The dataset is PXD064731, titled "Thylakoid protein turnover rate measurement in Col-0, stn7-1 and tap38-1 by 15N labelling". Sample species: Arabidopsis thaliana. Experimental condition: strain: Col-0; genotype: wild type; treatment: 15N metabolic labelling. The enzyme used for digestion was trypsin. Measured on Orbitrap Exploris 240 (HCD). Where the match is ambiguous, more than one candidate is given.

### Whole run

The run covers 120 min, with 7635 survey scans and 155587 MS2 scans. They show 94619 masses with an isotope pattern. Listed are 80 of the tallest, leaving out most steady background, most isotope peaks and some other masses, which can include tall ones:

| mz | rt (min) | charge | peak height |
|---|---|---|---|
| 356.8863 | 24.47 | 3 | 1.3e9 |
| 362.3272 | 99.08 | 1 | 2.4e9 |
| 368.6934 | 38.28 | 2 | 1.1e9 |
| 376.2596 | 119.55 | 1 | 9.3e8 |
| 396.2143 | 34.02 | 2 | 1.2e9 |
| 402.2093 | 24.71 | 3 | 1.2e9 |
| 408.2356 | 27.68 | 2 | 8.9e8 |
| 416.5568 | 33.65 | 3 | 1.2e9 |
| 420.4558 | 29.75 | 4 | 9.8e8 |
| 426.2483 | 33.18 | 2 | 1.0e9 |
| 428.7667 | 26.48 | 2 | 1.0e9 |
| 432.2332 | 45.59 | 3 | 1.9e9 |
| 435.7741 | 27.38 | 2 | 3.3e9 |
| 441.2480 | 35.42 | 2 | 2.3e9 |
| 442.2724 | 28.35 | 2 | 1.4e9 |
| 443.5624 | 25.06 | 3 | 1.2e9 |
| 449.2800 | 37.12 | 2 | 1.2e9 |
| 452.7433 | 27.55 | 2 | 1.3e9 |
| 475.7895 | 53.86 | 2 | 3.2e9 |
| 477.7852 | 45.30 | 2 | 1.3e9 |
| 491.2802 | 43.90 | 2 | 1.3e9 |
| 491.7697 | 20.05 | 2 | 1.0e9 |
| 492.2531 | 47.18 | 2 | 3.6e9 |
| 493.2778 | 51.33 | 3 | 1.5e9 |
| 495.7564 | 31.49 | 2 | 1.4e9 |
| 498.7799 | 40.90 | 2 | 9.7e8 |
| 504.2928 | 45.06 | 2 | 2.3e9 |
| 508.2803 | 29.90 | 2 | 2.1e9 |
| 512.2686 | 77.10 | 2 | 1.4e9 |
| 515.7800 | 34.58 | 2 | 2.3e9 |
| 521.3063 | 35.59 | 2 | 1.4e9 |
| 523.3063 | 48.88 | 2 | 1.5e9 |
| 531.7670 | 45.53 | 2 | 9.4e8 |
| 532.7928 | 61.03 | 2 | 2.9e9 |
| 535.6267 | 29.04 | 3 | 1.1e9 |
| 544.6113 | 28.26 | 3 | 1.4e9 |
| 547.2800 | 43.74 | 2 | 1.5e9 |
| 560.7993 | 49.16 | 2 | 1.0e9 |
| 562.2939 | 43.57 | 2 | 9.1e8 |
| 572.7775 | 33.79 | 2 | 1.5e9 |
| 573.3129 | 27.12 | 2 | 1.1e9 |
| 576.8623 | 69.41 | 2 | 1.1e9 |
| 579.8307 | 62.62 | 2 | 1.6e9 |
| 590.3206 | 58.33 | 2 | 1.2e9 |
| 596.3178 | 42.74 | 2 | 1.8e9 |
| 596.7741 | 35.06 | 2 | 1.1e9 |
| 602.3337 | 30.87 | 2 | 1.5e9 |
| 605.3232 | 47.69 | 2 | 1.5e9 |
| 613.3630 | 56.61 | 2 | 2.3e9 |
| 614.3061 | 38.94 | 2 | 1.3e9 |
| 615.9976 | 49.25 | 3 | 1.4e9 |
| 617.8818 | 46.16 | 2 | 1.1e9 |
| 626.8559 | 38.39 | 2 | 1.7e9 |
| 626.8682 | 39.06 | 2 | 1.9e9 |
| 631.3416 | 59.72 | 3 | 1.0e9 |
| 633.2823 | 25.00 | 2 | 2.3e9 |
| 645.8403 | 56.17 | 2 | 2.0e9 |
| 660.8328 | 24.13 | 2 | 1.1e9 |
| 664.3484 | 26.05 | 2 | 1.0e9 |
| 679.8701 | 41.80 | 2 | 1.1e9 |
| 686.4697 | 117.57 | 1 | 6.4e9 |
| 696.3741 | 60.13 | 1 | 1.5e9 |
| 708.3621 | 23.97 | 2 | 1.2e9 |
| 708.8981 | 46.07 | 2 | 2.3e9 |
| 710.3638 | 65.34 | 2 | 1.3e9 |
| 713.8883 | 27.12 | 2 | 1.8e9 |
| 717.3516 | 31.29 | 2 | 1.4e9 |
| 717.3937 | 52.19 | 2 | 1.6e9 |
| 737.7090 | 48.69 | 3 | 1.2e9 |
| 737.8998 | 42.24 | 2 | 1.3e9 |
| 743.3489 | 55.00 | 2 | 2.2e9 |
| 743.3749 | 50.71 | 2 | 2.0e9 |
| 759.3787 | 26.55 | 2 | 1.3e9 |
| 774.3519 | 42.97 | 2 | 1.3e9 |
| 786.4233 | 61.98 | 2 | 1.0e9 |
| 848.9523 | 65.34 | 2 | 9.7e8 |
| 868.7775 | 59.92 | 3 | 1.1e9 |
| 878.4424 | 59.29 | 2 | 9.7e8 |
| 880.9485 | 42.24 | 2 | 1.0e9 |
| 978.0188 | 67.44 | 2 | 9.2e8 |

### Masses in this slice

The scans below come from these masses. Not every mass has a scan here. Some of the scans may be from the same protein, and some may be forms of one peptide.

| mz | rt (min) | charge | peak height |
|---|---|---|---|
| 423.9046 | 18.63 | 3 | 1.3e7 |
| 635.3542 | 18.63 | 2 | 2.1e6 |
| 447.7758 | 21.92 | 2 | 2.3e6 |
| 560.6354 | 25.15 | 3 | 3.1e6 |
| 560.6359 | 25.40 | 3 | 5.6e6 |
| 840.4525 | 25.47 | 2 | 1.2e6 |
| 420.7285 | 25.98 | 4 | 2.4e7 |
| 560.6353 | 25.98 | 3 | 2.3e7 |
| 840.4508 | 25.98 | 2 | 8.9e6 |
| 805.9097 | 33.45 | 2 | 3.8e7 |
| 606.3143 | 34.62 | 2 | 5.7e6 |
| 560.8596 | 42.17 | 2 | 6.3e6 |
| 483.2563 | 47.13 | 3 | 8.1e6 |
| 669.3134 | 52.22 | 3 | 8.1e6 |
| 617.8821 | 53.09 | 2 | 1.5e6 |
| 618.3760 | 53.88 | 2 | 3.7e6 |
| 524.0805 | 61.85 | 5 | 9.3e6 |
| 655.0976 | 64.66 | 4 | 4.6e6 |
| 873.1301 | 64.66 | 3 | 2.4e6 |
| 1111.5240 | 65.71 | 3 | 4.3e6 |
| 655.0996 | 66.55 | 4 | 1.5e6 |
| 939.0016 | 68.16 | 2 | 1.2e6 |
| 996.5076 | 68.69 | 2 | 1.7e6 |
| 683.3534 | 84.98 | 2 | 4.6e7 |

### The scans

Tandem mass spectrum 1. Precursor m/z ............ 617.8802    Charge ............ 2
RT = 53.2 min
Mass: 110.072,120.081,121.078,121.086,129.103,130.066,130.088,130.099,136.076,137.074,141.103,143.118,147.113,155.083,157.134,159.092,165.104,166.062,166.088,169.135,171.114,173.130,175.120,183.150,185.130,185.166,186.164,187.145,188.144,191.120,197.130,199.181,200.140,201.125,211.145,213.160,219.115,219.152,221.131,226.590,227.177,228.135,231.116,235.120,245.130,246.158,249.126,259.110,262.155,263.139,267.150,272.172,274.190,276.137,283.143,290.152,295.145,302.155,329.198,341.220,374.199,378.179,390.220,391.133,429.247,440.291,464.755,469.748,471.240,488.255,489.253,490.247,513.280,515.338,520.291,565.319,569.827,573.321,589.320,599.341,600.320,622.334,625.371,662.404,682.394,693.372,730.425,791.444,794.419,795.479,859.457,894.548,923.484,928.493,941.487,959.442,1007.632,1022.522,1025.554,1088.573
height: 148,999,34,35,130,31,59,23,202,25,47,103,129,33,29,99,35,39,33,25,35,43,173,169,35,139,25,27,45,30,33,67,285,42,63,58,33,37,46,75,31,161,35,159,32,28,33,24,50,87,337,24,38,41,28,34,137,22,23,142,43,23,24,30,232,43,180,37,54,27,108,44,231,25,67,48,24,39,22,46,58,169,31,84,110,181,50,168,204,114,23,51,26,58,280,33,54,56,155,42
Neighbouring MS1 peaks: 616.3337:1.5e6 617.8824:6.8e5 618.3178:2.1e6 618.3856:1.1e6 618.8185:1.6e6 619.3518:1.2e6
Possible identities:
1. NILVIGPVPGQK, confident, 99%
Peak assignments: 147.113: y1, 429.247: y4, 625.371: y6, 682.394: y7, 795.479: y8, 894.548: y9, 1007.632: y10, 228.135: b2, 341.220: b3, 440.291: b4, 129.103: y1-H2O, 130.088: y1-NH3, 200.140: a2
Likely also present: FFFTAGGGIYR [z=2] - 175.120: y1, 295.145: b2, 622.334: y6, 693.372: y7, 794.419: y8, 941.487: y9

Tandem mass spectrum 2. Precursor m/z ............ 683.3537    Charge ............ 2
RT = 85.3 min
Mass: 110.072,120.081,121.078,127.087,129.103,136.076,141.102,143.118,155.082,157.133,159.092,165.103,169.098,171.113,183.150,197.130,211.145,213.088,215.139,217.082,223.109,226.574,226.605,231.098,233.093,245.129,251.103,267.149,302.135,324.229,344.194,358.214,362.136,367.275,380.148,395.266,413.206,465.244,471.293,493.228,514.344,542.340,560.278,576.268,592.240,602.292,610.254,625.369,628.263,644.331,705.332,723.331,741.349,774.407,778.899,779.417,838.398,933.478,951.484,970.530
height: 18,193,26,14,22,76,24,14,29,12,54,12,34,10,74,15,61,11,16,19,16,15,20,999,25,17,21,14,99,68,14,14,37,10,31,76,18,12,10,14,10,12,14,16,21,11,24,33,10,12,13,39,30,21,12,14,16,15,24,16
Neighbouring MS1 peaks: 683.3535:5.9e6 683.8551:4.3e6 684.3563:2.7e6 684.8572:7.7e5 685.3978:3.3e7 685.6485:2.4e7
Possible identities:
1. YSEITFPILAPD, confident, 99%
Peak assignments: 231.098: y2, 302.135: y3, 251.103: b2, 380.148: b3, 493.228: b4, 741.349: b6, 838.398: b7, 951.484: b8, 213.088: y2-H2O, 233.093: b2-H2O, 362.136: b3-H2O, 576.268: b5-H2O, 723.331: b6-H2O, 933.478: b8-H2O, 223.109: a2, 141.102: internal AP-CO, 169.098: internal AP, 183.150: internal PI-CO, 197.130: internal IT-H2O, 211.145: internal PI, 215.139: internal IT, 217.082: internal SE, 245.129: internal FP, 324.229: internal PIL, 358.214: internal FPI, 395.266: internal PILA, 120.081: Imm-F, 136.076: Imm-Y

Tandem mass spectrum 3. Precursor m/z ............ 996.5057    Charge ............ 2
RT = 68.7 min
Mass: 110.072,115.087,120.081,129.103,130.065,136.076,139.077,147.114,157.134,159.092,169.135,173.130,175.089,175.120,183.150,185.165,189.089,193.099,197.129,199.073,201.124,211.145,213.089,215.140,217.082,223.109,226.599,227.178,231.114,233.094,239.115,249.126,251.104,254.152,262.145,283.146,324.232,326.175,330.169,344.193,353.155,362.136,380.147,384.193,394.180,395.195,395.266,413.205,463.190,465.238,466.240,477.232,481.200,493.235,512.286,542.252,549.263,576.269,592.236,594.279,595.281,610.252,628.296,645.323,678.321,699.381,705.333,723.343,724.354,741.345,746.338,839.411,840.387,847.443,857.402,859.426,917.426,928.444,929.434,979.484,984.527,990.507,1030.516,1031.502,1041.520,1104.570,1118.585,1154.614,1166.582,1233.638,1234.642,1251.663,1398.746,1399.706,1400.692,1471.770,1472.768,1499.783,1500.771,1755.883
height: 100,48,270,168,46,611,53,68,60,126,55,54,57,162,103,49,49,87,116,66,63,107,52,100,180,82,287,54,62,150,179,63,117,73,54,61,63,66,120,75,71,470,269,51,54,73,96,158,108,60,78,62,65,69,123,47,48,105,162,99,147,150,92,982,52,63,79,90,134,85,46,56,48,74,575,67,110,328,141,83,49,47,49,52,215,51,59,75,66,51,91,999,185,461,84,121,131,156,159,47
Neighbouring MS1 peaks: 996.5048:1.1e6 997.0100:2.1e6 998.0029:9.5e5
Relative to scan 2, the neutral mass is about 626.30 Da heavier. Shared peaks include scan 2's b2, b3, b4 and b6. Moved by the same mass: scan 2's y2 to 857.402 (y8 here), y3 to 928.444 (y9 here).
Possible identities:
1. YSEITFPILAPDPATNKD, confident, 99%
Peak assignments: 477.232: y4, 645.323: y6, 857.402: y8, 928.444: y9, 1041.520: y10, 1154.614: y11, 1251.663: y12, 1398.746: y13, 1499.783: y14, 251.104: b2, 380.147: b3, 493.235: b4, 594.279: b5, 741.345: b6, 628.296: y6-NH3, 840.387: y8-NH3, 1233.638: y12-H2O, 1234.642: y12-NH3, 233.094: b2-H2O, 362.136: b3-H2O, 576.269: b5-H2O, 723.343: b6-H2O, 223.109: a2, 465.238: a4, 183.150: internal PI-CO, 189.089: internal SE-CO, 197.129: internal IT-H2O, 199.073: internal SE-H2O, 211.145: internal PI, 213.089: internal PD, 215.140: internal IT, 217.082: internal SE, 227.178: internal IL, 231.114: internal TF-H2O, 249.126: internal TF, 324.232: internal PIL, 330.169: internal SEI, 344.193: internal TNK, 395.266: internal PILA, 512.286: internal PATNK, 120.081: Imm-F, 136.076: Imm-Y

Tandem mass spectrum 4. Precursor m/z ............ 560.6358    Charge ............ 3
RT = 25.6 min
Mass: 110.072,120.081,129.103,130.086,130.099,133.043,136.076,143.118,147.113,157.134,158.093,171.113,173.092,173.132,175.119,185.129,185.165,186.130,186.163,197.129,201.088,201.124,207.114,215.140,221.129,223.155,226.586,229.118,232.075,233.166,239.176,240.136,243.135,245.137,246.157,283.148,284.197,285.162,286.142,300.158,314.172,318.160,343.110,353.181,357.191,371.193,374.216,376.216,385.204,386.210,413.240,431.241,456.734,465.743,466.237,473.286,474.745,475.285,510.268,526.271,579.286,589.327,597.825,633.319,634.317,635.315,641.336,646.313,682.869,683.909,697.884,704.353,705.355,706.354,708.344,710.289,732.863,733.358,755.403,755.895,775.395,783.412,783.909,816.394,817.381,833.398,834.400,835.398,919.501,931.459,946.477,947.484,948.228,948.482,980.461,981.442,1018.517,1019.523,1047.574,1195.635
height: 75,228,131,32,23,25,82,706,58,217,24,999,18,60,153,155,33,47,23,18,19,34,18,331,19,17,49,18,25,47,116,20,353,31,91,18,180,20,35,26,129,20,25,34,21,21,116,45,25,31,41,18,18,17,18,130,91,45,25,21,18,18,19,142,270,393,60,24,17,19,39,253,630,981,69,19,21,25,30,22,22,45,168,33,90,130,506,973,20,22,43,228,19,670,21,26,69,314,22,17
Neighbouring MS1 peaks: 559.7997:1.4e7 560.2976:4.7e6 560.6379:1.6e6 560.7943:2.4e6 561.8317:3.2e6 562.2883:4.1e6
Possible identities:
1. IGN[Deamidated]LSFQNYRPNKK, confident, 99%
Peak assignments: 147.113: y1, 919.501: y7, 1047.574: y8, 597.825: y9(2+), 641.336: y10(2+), 697.884: y11(2+), 755.403: y12(2+), 783.909: y13(2+), 171.113: b2, 286.142: b3, 633.319: b6, 646.313: b11(2+), 129.103: y1-H2O, 130.086: y1-NH3, 775.395: y13-NH3(2+), 143.118: a2, 120.081: Imm-F, 136.076: Imm-Y

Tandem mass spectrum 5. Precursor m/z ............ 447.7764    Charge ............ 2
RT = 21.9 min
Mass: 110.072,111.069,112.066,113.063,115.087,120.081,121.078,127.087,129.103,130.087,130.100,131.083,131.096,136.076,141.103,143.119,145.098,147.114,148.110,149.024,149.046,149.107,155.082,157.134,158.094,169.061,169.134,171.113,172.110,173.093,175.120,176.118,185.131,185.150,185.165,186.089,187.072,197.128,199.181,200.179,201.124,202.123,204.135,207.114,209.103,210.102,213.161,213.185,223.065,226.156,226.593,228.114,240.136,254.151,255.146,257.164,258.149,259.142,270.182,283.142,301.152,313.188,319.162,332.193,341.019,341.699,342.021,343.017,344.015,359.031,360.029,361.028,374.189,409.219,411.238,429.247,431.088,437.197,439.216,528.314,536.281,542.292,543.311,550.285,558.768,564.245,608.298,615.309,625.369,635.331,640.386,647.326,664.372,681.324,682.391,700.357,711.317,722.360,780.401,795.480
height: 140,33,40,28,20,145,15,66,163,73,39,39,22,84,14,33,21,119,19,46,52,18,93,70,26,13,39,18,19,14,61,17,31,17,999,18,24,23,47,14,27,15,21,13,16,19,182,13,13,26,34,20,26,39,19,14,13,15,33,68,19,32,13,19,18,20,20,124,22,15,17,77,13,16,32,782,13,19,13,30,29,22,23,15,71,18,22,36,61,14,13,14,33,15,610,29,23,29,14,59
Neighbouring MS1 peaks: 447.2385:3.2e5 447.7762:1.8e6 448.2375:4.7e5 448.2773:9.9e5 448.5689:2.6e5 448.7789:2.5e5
Against scan 1, the neutral mass is about 340.21 Da lighter. Shared peaks include scan 1's y1, y4, y6, y7 and y8.
Possible identities:
1. VIGPVPGQK, confident, 99%
Peak assignments: 147.114: y1, 332.193: y3, 429.247: y4, 528.314: y5, 625.369: y6, 313.188: y6(2+), 682.391: y7, 341.699: y7(2+), 795.480: y8, 213.161: b2, 270.182: b3, 129.103: y1-H2O, 130.087: y1-NH3, 257.164: y2-H2O, 258.149: y2-NH3, 411.238: y4-H2O, 185.165: a2, 127.087: internal GP-CO, 143.119: internal IG-CO, 155.082: internal GP, 158.094: internal GQ-CO, 169.134: internal PV-CO, 171.113: internal IG, 186.089: internal GQ, 197.128: internal PV, 254.151: internal GPV, 283.142: internal PGQ

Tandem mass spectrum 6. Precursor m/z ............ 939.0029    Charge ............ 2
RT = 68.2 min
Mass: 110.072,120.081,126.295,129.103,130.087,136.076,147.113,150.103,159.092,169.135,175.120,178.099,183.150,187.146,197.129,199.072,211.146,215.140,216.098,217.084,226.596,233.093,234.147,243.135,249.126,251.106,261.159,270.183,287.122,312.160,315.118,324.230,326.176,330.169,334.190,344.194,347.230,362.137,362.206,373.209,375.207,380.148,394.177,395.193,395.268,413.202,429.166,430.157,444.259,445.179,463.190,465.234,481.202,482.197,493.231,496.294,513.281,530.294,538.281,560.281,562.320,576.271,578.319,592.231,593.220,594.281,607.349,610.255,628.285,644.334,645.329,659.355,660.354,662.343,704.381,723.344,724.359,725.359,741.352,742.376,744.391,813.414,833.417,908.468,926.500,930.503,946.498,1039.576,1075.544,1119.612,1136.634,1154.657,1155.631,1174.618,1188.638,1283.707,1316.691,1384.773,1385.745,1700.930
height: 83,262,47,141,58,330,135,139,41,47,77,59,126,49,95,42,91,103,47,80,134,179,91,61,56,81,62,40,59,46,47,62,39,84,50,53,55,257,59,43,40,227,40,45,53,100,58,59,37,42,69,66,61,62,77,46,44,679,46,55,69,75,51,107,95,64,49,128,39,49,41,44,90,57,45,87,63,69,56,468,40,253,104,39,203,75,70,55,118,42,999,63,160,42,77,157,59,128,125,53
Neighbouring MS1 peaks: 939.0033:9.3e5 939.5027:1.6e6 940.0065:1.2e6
Against scan 3, this peptide measures about 115.01 Da lighter. Shared peaks include that scan's b2, b3, b4, b5 and b6. Shifted by that mass: scan 3's y10 to 926.500 (y9 here), y12 to 1136.634 (y11 here), y14 to 1384.773 (y13 here).
Possible identities:
1. YSEITFPILAPDPATNK, fairly confident, 90%
Peak assignments: 147.113: y1, 261.159: y2, 362.206: y3, 530.294: y5, 645.329: y6, 742.376: y7, 813.414: y8, 926.500: y9, 1039.576: y10, 1136.634: y11, 1283.707: y12, 1384.773: y13, 251.106: b2, 380.148: b3, 493.231: b4, 594.281: b5, 741.352: b6, 129.103: y1-H2O, 130.087: y1-NH3, 344.194: y3-H2O, 724.359: y7-H2O, 725.359: y7-NH3, 1119.612: y11-NH3, 233.093: b2-H2O, 362.137: b3-H2O, 576.271: b5-H2O, 723.344: b6-H2O, 465.234: a4, 183.150: internal PI-CO, 187.146: internal IT-CO, 197.129: internal IT-H2O, 199.072: internal SE-H2O, 211.146: internal PI, 215.140: internal IT, 216.098: internal TN, 217.084: internal SE, 243.135: internal EI, 249.126: internal TF, 312.160: internal SEI-H2O, 324.230: internal PIL, 330.169: internal SEI, 395.268: internal PILA, 607.349: internal PILAPD, 120.081: Imm-F, 136.076: Imm-Y

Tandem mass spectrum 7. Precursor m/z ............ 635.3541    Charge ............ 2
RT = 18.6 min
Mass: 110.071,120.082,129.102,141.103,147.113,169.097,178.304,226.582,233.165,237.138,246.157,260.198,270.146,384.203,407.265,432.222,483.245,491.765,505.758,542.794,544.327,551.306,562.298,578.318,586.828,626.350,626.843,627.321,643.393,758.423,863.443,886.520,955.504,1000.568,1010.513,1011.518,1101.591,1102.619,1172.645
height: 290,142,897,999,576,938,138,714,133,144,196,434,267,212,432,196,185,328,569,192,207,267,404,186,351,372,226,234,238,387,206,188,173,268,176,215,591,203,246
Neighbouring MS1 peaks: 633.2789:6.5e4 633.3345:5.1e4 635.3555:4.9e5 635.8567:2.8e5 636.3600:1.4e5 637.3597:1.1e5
Possible identities:
1. PATNKDVHFLK, confident, 99%
Peak assignments: 147.113: y1, 260.198: y2, 407.265: y3, 544.327: y4, 643.393: y5, 758.423: y6, 886.520: y7, 1000.568: y8, 1101.591: y9, 551.306: y9(2+), 1172.645: y10, 586.828: y10(2+), 169.097: b2, 270.146: b3, 627.321: b6, 863.443: b8, 432.222: b8(2+), 1010.513: b9, 505.758: b9(2+), 562.298: b10(2+), 129.102: y1-H2O, 542.794: y9-NH3(2+), 578.318: y10-NH3(2+), 141.103: a2, 626.350: precursor-H2O(2+), 626.843: precursor-NH3(2+), 237.138: internal VH, 384.203: internal VHF, 110.071: Imm-H, 120.082: Imm-F, 1011.518: b9 isotope

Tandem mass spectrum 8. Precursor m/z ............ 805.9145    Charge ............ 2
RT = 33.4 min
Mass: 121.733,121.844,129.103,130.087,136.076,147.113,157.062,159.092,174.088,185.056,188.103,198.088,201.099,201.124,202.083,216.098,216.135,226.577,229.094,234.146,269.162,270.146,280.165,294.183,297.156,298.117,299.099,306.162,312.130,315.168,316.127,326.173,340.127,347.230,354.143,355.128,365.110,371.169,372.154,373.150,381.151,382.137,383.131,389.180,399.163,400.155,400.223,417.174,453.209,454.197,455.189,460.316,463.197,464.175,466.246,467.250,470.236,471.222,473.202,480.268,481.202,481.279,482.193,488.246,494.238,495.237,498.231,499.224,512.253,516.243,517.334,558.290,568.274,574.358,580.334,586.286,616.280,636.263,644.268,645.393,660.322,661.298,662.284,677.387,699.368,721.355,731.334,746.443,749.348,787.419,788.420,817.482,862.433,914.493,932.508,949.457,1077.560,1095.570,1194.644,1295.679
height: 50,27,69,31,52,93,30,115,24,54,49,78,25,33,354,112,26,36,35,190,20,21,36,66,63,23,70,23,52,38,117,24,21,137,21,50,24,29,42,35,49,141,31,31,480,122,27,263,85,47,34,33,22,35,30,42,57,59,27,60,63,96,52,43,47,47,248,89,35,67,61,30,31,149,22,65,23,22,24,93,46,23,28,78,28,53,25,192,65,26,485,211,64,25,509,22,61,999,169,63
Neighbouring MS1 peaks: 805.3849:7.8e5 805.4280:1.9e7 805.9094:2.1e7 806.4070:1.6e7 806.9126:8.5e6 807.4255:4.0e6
Possible identities:
1. SNNTVYN[Deamidated]ATAGGIISK, confident, 99%
Peak assignments: 147.113: y1, 234.146: y2, 347.230: y3, 460.316: y4, 517.334: y5, 574.358: y6, 645.393: y7, 746.443: y8, 817.482: y9, 932.508: y10, 1095.570: y11, 1194.644: y12, 1295.679: y13, 202.083: b2, 316.127: b3, 417.174: b4, 516.243: b5, 129.103: y1-H2O, 130.087: y1-NH3, 216.135: y2-H2O, 914.493: y10-H2O, 1077.560: y11-H2O, 185.056: b2-NH3, 298.117: b3-H2O, 299.099: b3-NH3, 399.163: b4-H2O, 498.231: b5-H2O, 661.298: b6-H2O, 662.284: b6-NH3, 174.088: a2, 389.180: a4, 488.246: a5, 188.103: internal NT-CO, 198.088: internal NT-H2O, 201.099: internal NN-CO, 201.124: internal TV, 216.098: internal NT, 229.094: internal NN, 297.156: internal NTV-H2O, 315.168: internal NTV, 136.076: Imm-Y

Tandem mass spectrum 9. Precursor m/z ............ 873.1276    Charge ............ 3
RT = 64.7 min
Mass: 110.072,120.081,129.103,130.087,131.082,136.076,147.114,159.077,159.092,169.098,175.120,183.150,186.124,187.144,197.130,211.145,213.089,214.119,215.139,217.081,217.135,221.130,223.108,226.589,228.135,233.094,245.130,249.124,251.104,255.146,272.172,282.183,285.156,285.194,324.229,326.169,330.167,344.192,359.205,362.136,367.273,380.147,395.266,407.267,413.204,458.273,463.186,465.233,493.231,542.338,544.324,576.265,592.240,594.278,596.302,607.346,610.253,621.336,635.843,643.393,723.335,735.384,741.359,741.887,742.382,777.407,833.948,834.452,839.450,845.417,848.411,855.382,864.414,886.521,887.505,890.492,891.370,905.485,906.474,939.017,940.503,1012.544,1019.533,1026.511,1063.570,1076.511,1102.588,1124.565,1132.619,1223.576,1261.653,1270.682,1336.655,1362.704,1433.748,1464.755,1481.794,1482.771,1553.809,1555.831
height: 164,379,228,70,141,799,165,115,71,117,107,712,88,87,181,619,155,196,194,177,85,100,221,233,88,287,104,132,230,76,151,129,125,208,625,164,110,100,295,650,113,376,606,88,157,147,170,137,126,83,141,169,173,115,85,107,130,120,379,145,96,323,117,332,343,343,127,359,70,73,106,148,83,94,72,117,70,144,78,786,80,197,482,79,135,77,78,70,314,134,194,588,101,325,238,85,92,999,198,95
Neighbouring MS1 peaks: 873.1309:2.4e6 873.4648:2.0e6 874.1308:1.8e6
Relative to scan 3, the neutral mass is about 625.36 Da heavier. The peaks in common include scan 3's b2, b3, b4, b5 and b6. Moved by the same mass: scan 3's y4 to 1102.588 (y9 here), y6 to 1270.682 (y11 here), y8 to 1482.771 (y13 here), y9 to 1553.809 (y14 here).
Possible identities:
1. YSEITFPILAPDPATN[Deamidated]KDVHFLK, fairly confident, 90%
Peak assignments: 147.114: y1, 407.267: y3, 544.324: y4, 643.393: y5, 886.521: y7, 1102.588: y9, 1270.682: y11, 635.843: y11(2+), 1482.771: y13, 741.887: y13(2+), 1553.809: y14, 777.407: y14(2+), 833.948: y15(2+), 890.492: y16(2+), 939.017: y17(2+), 1012.544: y18(2+), 251.104: b2, 380.147: b3, 493.231: b4, 594.278: b5, 741.359: b6, 129.103: y1-H2O, 130.087: y1-NH3, 1464.755: y13-H2O, 233.094: b2-H2O, 362.136: b3-H2O, 576.265: b5-H2O, 723.335: b6-H2O, 223.108: a2, 465.233: a4, 169.098: internal AP, 183.150: internal PI-CO, 187.144: internal IT-CO, 197.130: internal IT-H2O, 211.145: internal PI, 213.089: internal PD, 215.139: internal IT, 217.081: internal SE, 217.135: internal FP-CO, 221.130: internal TF-CO, 245.130: internal FP, 249.124: internal TF, 282.183: internal LAP, 324.229: internal PIL, 330.167: internal SEI, 395.266: internal PILA, 607.346: internal PILAPD, 110.072: Imm-H, 120.081: Imm-F, 136.076: Imm-Y, 742.382: y13(2+) isotope

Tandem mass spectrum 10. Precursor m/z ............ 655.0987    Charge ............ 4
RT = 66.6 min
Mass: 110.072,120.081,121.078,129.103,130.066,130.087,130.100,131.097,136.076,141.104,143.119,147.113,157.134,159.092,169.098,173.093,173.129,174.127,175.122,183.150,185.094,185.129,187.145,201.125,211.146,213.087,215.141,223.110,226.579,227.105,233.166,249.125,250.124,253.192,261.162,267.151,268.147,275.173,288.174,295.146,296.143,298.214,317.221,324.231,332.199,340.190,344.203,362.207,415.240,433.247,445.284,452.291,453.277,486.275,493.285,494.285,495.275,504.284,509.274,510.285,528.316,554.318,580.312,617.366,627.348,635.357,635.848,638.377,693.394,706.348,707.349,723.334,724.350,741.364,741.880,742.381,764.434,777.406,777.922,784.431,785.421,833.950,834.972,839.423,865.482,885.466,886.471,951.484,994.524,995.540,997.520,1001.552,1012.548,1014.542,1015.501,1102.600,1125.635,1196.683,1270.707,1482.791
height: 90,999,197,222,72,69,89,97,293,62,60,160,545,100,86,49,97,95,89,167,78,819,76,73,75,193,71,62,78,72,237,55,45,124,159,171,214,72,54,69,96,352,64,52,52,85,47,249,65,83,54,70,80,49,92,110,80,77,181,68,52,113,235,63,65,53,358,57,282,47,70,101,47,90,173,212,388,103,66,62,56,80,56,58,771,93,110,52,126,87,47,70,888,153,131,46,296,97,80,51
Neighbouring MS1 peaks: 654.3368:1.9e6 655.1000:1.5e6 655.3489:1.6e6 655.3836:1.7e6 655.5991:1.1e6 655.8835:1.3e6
The same neutral mass as scan 9, in a different charge state, but 2 min later. Shared peaks include that scan's y9, y11, y11(2+), y13, y13(2+), y14(2+), y15(2+) and y18(2+).
Possible identities:
1. YSEITFPILAPDPATN[Deamidated]KDVHFLK, leaning, 75%
Peak assignments: 147.113: y1, 215.141: y5(3+), 1001.552: y8, 1102.600: y9, 1270.707: y11, 635.848: y11(2+), 1482.791: y13, 741.880: y13(2+), 777.406: y14(2+), 833.950: y15(2+), 1012.548: y18(2+), 741.364: b6, 951.484: b8, 129.103: y1-H2O, 130.087: y1-NH3, 723.334: b6-H2O, 223.110: a2, 298.214: internal ILA, 324.231: internal PIL, 362.207: internal ITF, 110.072: Imm-H, 120.081: Imm-F, 136.076: Imm-Y, 742.381: y13(2+) isotope

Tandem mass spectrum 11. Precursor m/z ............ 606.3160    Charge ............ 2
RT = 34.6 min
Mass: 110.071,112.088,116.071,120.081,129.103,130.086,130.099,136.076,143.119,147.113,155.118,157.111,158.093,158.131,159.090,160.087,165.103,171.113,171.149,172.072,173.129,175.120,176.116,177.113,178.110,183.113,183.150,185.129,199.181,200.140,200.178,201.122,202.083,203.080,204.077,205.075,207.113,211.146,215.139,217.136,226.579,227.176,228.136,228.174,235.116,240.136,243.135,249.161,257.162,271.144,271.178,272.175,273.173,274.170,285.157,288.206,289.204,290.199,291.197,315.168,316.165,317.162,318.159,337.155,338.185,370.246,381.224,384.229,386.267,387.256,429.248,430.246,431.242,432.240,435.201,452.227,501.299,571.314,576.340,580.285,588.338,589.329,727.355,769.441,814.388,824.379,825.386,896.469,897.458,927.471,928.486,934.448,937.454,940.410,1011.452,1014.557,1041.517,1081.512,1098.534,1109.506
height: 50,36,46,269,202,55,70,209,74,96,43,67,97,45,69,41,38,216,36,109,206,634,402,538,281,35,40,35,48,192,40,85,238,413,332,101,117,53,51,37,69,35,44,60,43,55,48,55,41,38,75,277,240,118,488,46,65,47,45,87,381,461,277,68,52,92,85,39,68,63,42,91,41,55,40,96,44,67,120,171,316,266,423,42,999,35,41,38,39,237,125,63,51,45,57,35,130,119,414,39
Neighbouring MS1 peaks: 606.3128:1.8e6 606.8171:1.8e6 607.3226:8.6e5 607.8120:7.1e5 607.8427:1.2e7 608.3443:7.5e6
Possible identities:
1. IGNLSFQNYR, confident, 99%
Peak assignments: 175.120: y1, 338.185: y2, 452.227: y3, 580.285: y4, 727.355: y5, 814.388: y6, 927.471: y7, 1041.517: y8, 1098.534: y9, 171.113: b2, 285.157: b3, 157.111: y1-H2O, 158.093: y1-NH3, 435.201: y3-NH3, 1081.512: y9-NH3, 143.119: a2, 257.162: a3, 315.168: internal NLS, 112.088: Imm-R-NH3, 120.081: Imm-F, 136.076: Imm-Y

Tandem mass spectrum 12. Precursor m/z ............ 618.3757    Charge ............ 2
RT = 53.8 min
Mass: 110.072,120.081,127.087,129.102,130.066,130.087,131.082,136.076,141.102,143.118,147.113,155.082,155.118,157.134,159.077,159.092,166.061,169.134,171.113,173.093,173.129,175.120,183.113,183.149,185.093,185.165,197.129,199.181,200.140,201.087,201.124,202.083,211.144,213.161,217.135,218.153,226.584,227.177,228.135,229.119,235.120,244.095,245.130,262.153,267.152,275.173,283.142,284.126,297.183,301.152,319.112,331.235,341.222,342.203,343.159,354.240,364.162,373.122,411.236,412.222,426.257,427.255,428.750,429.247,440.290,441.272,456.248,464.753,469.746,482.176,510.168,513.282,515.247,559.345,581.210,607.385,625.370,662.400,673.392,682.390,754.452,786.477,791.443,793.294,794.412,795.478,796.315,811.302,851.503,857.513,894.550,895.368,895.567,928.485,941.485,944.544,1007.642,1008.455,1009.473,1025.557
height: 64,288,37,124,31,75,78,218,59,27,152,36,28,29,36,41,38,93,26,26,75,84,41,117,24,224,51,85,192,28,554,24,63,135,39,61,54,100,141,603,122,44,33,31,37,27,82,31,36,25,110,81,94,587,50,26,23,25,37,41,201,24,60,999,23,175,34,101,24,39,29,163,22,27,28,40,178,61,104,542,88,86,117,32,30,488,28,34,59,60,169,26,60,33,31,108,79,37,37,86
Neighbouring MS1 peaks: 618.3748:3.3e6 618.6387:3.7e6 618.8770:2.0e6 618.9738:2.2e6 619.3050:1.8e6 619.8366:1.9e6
Relative to scan 1, this peptide measures about 0.99 Da heavier. The peaks in common include scan 1's y1, y4, y6, y7, y8 and y9. Shifted by that mass: scan 1's b2 to 229.119, b3 to 342.203, b4 to 441.272.
Possible identities:
1. N[Deamidated]ILVIGPVPGQK, confident, 98%
Peak assignments: 147.113: y1, 275.173: y2, 429.247: y4, 625.370: y6, 682.390: y7, 795.478: y8, 894.550: y9, 229.119: b2, 342.203: b3, 441.272: b4, 129.102: y1-H2O, 130.087: y1-NH3, 411.236: y4-H2O, 412.222: y4-NH3, 944.544: b10-NH3, 201.124: a2, 127.087: internal GP-CO, 143.118: internal IG-CO, 155.082: internal GP, 169.134: internal PV-CO, 171.113: internal IG, 185.165: internal LV-CO, 197.129: internal PV, 199.181: internal IL-CO, 213.161: internal LV, 227.177: internal IL, 283.142: internal PGQ

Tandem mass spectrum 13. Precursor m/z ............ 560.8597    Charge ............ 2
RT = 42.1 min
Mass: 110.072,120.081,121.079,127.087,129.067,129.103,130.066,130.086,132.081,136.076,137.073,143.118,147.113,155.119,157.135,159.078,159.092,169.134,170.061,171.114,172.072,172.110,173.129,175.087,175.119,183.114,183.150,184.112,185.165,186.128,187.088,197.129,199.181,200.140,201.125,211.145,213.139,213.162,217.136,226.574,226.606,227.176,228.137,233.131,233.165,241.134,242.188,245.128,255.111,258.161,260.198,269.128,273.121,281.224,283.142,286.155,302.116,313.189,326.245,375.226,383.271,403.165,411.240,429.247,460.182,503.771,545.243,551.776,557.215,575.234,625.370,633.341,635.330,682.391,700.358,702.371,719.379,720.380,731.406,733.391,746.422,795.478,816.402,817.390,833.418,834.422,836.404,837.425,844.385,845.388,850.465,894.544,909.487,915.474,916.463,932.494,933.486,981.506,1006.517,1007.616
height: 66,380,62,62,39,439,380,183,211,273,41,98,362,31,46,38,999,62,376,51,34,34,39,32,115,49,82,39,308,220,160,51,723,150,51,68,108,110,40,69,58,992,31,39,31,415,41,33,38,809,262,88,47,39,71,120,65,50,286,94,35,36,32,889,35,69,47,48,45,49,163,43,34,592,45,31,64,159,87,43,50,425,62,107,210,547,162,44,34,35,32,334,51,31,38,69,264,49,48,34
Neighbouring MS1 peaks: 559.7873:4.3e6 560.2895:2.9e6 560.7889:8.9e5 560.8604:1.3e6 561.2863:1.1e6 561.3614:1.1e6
Compared with scan 1, this peptide measures about 114.04 Da lighter. Recurring here: scan 1's y1, y4, y6, y7, y8 and y9. Shifted by that mass: that scan's b3 to 227.176 (b2 here), b4 to 326.245 (b3 here).
Possible identities:
1. ILVIGPVPGQK, confident, 99%
Peak assignments: 147.113: y1, 429.247: y4, 625.370: y6, 313.189: y6(2+), 682.391: y7, 795.478: y8, 894.544: y9, 227.176: b2, 326.245: b3, 129.103: y1-H2O, 130.086: y1-NH3, 199.181: a2, 283.142: internal PGQ

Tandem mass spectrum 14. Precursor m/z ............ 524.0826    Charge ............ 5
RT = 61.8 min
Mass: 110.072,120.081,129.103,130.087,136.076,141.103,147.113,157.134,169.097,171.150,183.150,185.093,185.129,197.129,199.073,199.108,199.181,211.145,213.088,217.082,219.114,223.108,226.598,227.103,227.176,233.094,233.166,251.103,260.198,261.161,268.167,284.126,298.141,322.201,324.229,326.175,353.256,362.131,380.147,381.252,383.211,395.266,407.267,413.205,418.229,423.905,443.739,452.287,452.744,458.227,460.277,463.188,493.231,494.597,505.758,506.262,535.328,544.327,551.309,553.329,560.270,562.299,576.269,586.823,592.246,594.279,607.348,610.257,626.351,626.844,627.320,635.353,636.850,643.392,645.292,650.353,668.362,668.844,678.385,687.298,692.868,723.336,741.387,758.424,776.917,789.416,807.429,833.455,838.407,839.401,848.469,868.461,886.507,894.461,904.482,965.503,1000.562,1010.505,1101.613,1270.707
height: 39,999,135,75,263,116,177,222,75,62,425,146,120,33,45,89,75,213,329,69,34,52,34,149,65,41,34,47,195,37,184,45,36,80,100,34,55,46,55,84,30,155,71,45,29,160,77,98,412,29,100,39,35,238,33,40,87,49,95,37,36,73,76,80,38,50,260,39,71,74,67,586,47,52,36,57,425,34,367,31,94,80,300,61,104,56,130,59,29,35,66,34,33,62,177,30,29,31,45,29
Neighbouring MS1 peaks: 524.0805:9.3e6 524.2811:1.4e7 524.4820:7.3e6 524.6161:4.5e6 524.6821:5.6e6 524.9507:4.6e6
Compared with scan 9, the neutral mass is about 0.98 Da lighter. The peaks in common include scan 9's b2, b3, b4, b5, y1, y3, y4 and y5. Moved by the same mass, divided by the ion's charge: scan 9's y9 to 1101.613, y11(2+) to 635.353, y13(2+) to 741.387, y14(2+) to 776.917, y15(2+) to 833.455.
Possible identities:
1. YSEITFPILAPDPATNKDVHFLK, confident, 99%
Peak assignments: 147.113: y1, 260.198: y2, 407.267: y3, 544.327: y4, 643.392: y5, 322.201: y5(2+), 758.424: y6, 1000.562: y8, 1101.613: y9, 551.309: y9(2+), 586.823: y10(2+), 635.353: y11(2+), 423.905: y11(3+), 692.868: y12(2+), 741.387: y13(2+), 494.597: y13(3+), 776.917: y14(2+), 833.455: y15(2+), 251.103: b2, 380.147: b3, 493.231: b4, 594.279: b5, 838.407: b7, 129.103: y1-H2O, 130.087: y1-NH3, 626.351: y11-H2O(2+), 626.844: y11-NH3(2+), 233.094: b2-H2O, 576.269: b5-H2O, 723.336: b6-H2O, 223.108: a2, 141.103: internal AP-CO, 157.134: internal LA-CO, 169.097: internal AP, 183.150: internal PI-CO, 185.093: internal PD-CO, 185.129: internal LA, 199.073: internal SE-H2O, 199.181: internal IL-CO, 211.145: internal PI, 213.088: internal PD, 217.082: internal SE, 227.176: internal IL, 233.166: internal FL-CO, 261.161: internal FL, 284.126: internal APD, 324.229: internal PIL, 395.266: internal PILA, 607.348: internal PILAPD, 110.072: Imm-H, 120.081: Imm-F, 136.076: Imm-Y

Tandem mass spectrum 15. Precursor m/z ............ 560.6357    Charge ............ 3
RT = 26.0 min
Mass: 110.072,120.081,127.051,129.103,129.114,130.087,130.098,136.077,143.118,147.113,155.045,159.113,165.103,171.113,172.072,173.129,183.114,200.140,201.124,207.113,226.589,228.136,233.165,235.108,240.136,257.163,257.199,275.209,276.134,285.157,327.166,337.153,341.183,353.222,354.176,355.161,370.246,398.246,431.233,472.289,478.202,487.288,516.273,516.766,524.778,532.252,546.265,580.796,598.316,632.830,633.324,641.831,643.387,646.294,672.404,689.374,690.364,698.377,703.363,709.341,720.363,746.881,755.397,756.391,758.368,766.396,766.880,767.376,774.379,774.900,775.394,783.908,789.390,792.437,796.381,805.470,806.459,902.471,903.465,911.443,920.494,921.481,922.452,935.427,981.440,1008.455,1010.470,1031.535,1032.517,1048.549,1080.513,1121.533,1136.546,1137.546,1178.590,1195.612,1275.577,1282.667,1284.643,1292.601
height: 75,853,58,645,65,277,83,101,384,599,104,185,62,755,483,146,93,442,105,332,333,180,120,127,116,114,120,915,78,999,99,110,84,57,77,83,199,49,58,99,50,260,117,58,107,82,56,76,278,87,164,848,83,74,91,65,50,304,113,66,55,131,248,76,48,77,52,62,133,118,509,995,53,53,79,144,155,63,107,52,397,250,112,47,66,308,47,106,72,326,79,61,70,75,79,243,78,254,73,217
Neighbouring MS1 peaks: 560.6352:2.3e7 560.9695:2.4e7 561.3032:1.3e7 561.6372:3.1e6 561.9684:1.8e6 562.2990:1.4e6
Same precursor as scan 4 and at about the same time. A modification may sit on another residue here, which would move the fragments between the two sites. Recurring here: that scan's b2, y1, y12(2+) and y13(2+).
Possible identities:
1. IGNLSFQNYRPN[Deamidated]KK, confident, 99%
Peak assignments: 147.113: y1, 275.209: y2, 487.288: y4, 643.387: y5, 806.459: y6, 920.494: y7, 1048.549: y8, 524.778: y8(2+), 1195.612: y9, 598.316: y9(2+), 1282.667: y10, 641.831: y10(2+), 698.377: y11(2+), 755.397: y12(2+), 783.908: y13(2+), 171.113: b2, 285.157: b3, 398.246: b4, 129.103: y1-H2O, 130.087: y1-NH3, 257.199: y2-H2O, 903.465: y7-NH3, 1031.535: y8-NH3, 516.273: y8-NH3(2+), 1178.590: y9-NH3, 632.830: y10-H2O(2+), 633.324: y10-NH3(2+), 689.374: y11-H2O(2+), 746.881: y12-NH3(2+), 774.900: y13-H2O(2+), 775.394: y13-NH3(2+), 143.118: a2, 257.163: a3, 370.246: a4, 172.072: internal GN, 173.129: internal LS-CO, 183.114: internal LS-H2O, 200.140: internal NL-CO, 201.124: internal LS, 207.113: internal SF-CO, 228.136: internal NL, 235.108: internal SF, 276.134: internal FQ, 341.183: internal PN[Deamidated]K, 532.252: internal YRPN[Deamidated], 120.081: Imm-F, 129.114: Imm-R, 136.077: Imm-Y

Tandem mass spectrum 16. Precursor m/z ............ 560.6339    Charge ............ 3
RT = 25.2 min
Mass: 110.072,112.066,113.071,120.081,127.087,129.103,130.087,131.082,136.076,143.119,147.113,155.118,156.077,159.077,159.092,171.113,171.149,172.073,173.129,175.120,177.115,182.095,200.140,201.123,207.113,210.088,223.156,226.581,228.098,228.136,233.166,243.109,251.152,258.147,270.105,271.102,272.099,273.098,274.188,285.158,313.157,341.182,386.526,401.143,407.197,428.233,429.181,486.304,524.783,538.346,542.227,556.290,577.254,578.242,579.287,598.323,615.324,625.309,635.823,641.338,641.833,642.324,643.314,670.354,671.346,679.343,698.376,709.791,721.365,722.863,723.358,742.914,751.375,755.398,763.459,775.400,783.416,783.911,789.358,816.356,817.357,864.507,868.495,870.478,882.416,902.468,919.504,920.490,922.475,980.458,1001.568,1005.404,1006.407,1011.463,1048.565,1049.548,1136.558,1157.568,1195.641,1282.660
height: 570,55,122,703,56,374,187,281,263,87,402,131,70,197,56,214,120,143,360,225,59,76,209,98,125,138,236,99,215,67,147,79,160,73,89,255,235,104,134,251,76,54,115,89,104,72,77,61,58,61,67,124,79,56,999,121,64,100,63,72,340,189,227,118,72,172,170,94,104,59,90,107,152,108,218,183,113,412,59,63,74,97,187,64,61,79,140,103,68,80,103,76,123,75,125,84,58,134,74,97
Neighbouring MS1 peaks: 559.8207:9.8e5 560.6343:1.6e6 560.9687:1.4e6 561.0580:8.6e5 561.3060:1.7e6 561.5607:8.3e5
Same precursor as scan 15. A modification may sit on another residue here, which would move the fragments between the two sites. Shared peaks include scan 15's y8, y8(2+), y9(2+), y10, y10(2+), y11(2+), y12(2+) and y13(2+).
Possible identities:
1. IGNLSFQ[Deamidated]NYRPNKK, fairly confident, 85%
2. IGNLSFQN[Deamidated]YRPNKK, doubtful, 10%
The site of the modification is ambiguous.
Peak assignments (top candidate): 147.113: y1, 486.304: y4, 919.504: y7, 1048.565: y8, 524.783: y8(2+), 1195.641: y9, 598.323: y9(2+), 1282.660: y10, 641.833: y10(2+), 698.376: y11(2+), 755.398: y12(2+), 783.911: y13(2+), 171.113: b2, 285.158: b3, 129.103: y1-H2O, 130.087: y1-NH3, 775.400: y13-NH3(2+), 615.324: b6-NH3, 143.119: a2, 120.081: Imm-F, 136.076: Imm-Y

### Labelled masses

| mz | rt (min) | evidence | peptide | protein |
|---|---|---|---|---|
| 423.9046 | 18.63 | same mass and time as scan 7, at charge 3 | PATNKDVHFLK | petA |
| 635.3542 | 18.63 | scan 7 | PATNKDVHFLK | petA |
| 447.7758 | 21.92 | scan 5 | VIGPVPGQK | petA |
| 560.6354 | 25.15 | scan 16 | IGNLSFQ[Deamidated]NYRPNKK (site uncertain) | petA |
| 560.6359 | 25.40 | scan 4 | IGN[Deamidated]LSFQNYRPNKK | petA |
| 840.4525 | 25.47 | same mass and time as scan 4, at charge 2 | IGN[Deamidated]LSFQNYRPNKK | petA |
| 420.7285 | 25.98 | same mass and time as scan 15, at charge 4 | IGNLSFQNYRPN[Deamidated]KK | petA |
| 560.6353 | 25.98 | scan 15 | IGNLSFQNYRPN[Deamidated]KK | petA |
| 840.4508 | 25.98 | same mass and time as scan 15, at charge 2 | IGNLSFQNYRPN[Deamidated]KK | petA |
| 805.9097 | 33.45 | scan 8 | SNNTVYN[Deamidated]ATAGGIISK | petA |
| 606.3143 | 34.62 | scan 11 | IGNLSFQNYR | petA |
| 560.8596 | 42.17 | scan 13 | ILVIGPVPGQK | petA |
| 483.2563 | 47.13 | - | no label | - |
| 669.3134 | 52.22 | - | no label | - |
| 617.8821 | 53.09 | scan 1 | NILVIGPVPGQK | petA |
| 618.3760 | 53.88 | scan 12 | N[Deamidated]ILVIGPVPGQK | petA |
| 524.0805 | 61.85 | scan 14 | YSEITFPILAPDPATNKDVHFLK | petA |
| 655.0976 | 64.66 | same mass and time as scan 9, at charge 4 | YSEITFPILAPDPATN[Deamidated]KDVHFLK | petA |
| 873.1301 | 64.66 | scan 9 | YSEITFPILAPDPATN[Deamidated]KDVHFLK | petA |
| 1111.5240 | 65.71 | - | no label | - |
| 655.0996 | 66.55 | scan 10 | YSEITFPILAPDPATN[Deamidated]KDVHFLK (uncertain) | petA, if the peptide is right |
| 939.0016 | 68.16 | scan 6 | YSEITFPILAPDPATNK | petA |
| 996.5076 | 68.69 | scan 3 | YSEITFPILAPDPATNKD | petA |
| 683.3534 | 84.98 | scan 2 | YSEITFPILAPD | petA |

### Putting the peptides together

- Scans 1, 2, 3, 4, 5, 6, 7, 8, 9, 11, 12, 13, 14, 15 and 16: 11 peptides of Cytochrome f (petA, P56771). These scans cover residues 132-180 and 201-216 of its 320 residues. Scan 10 may belong here too.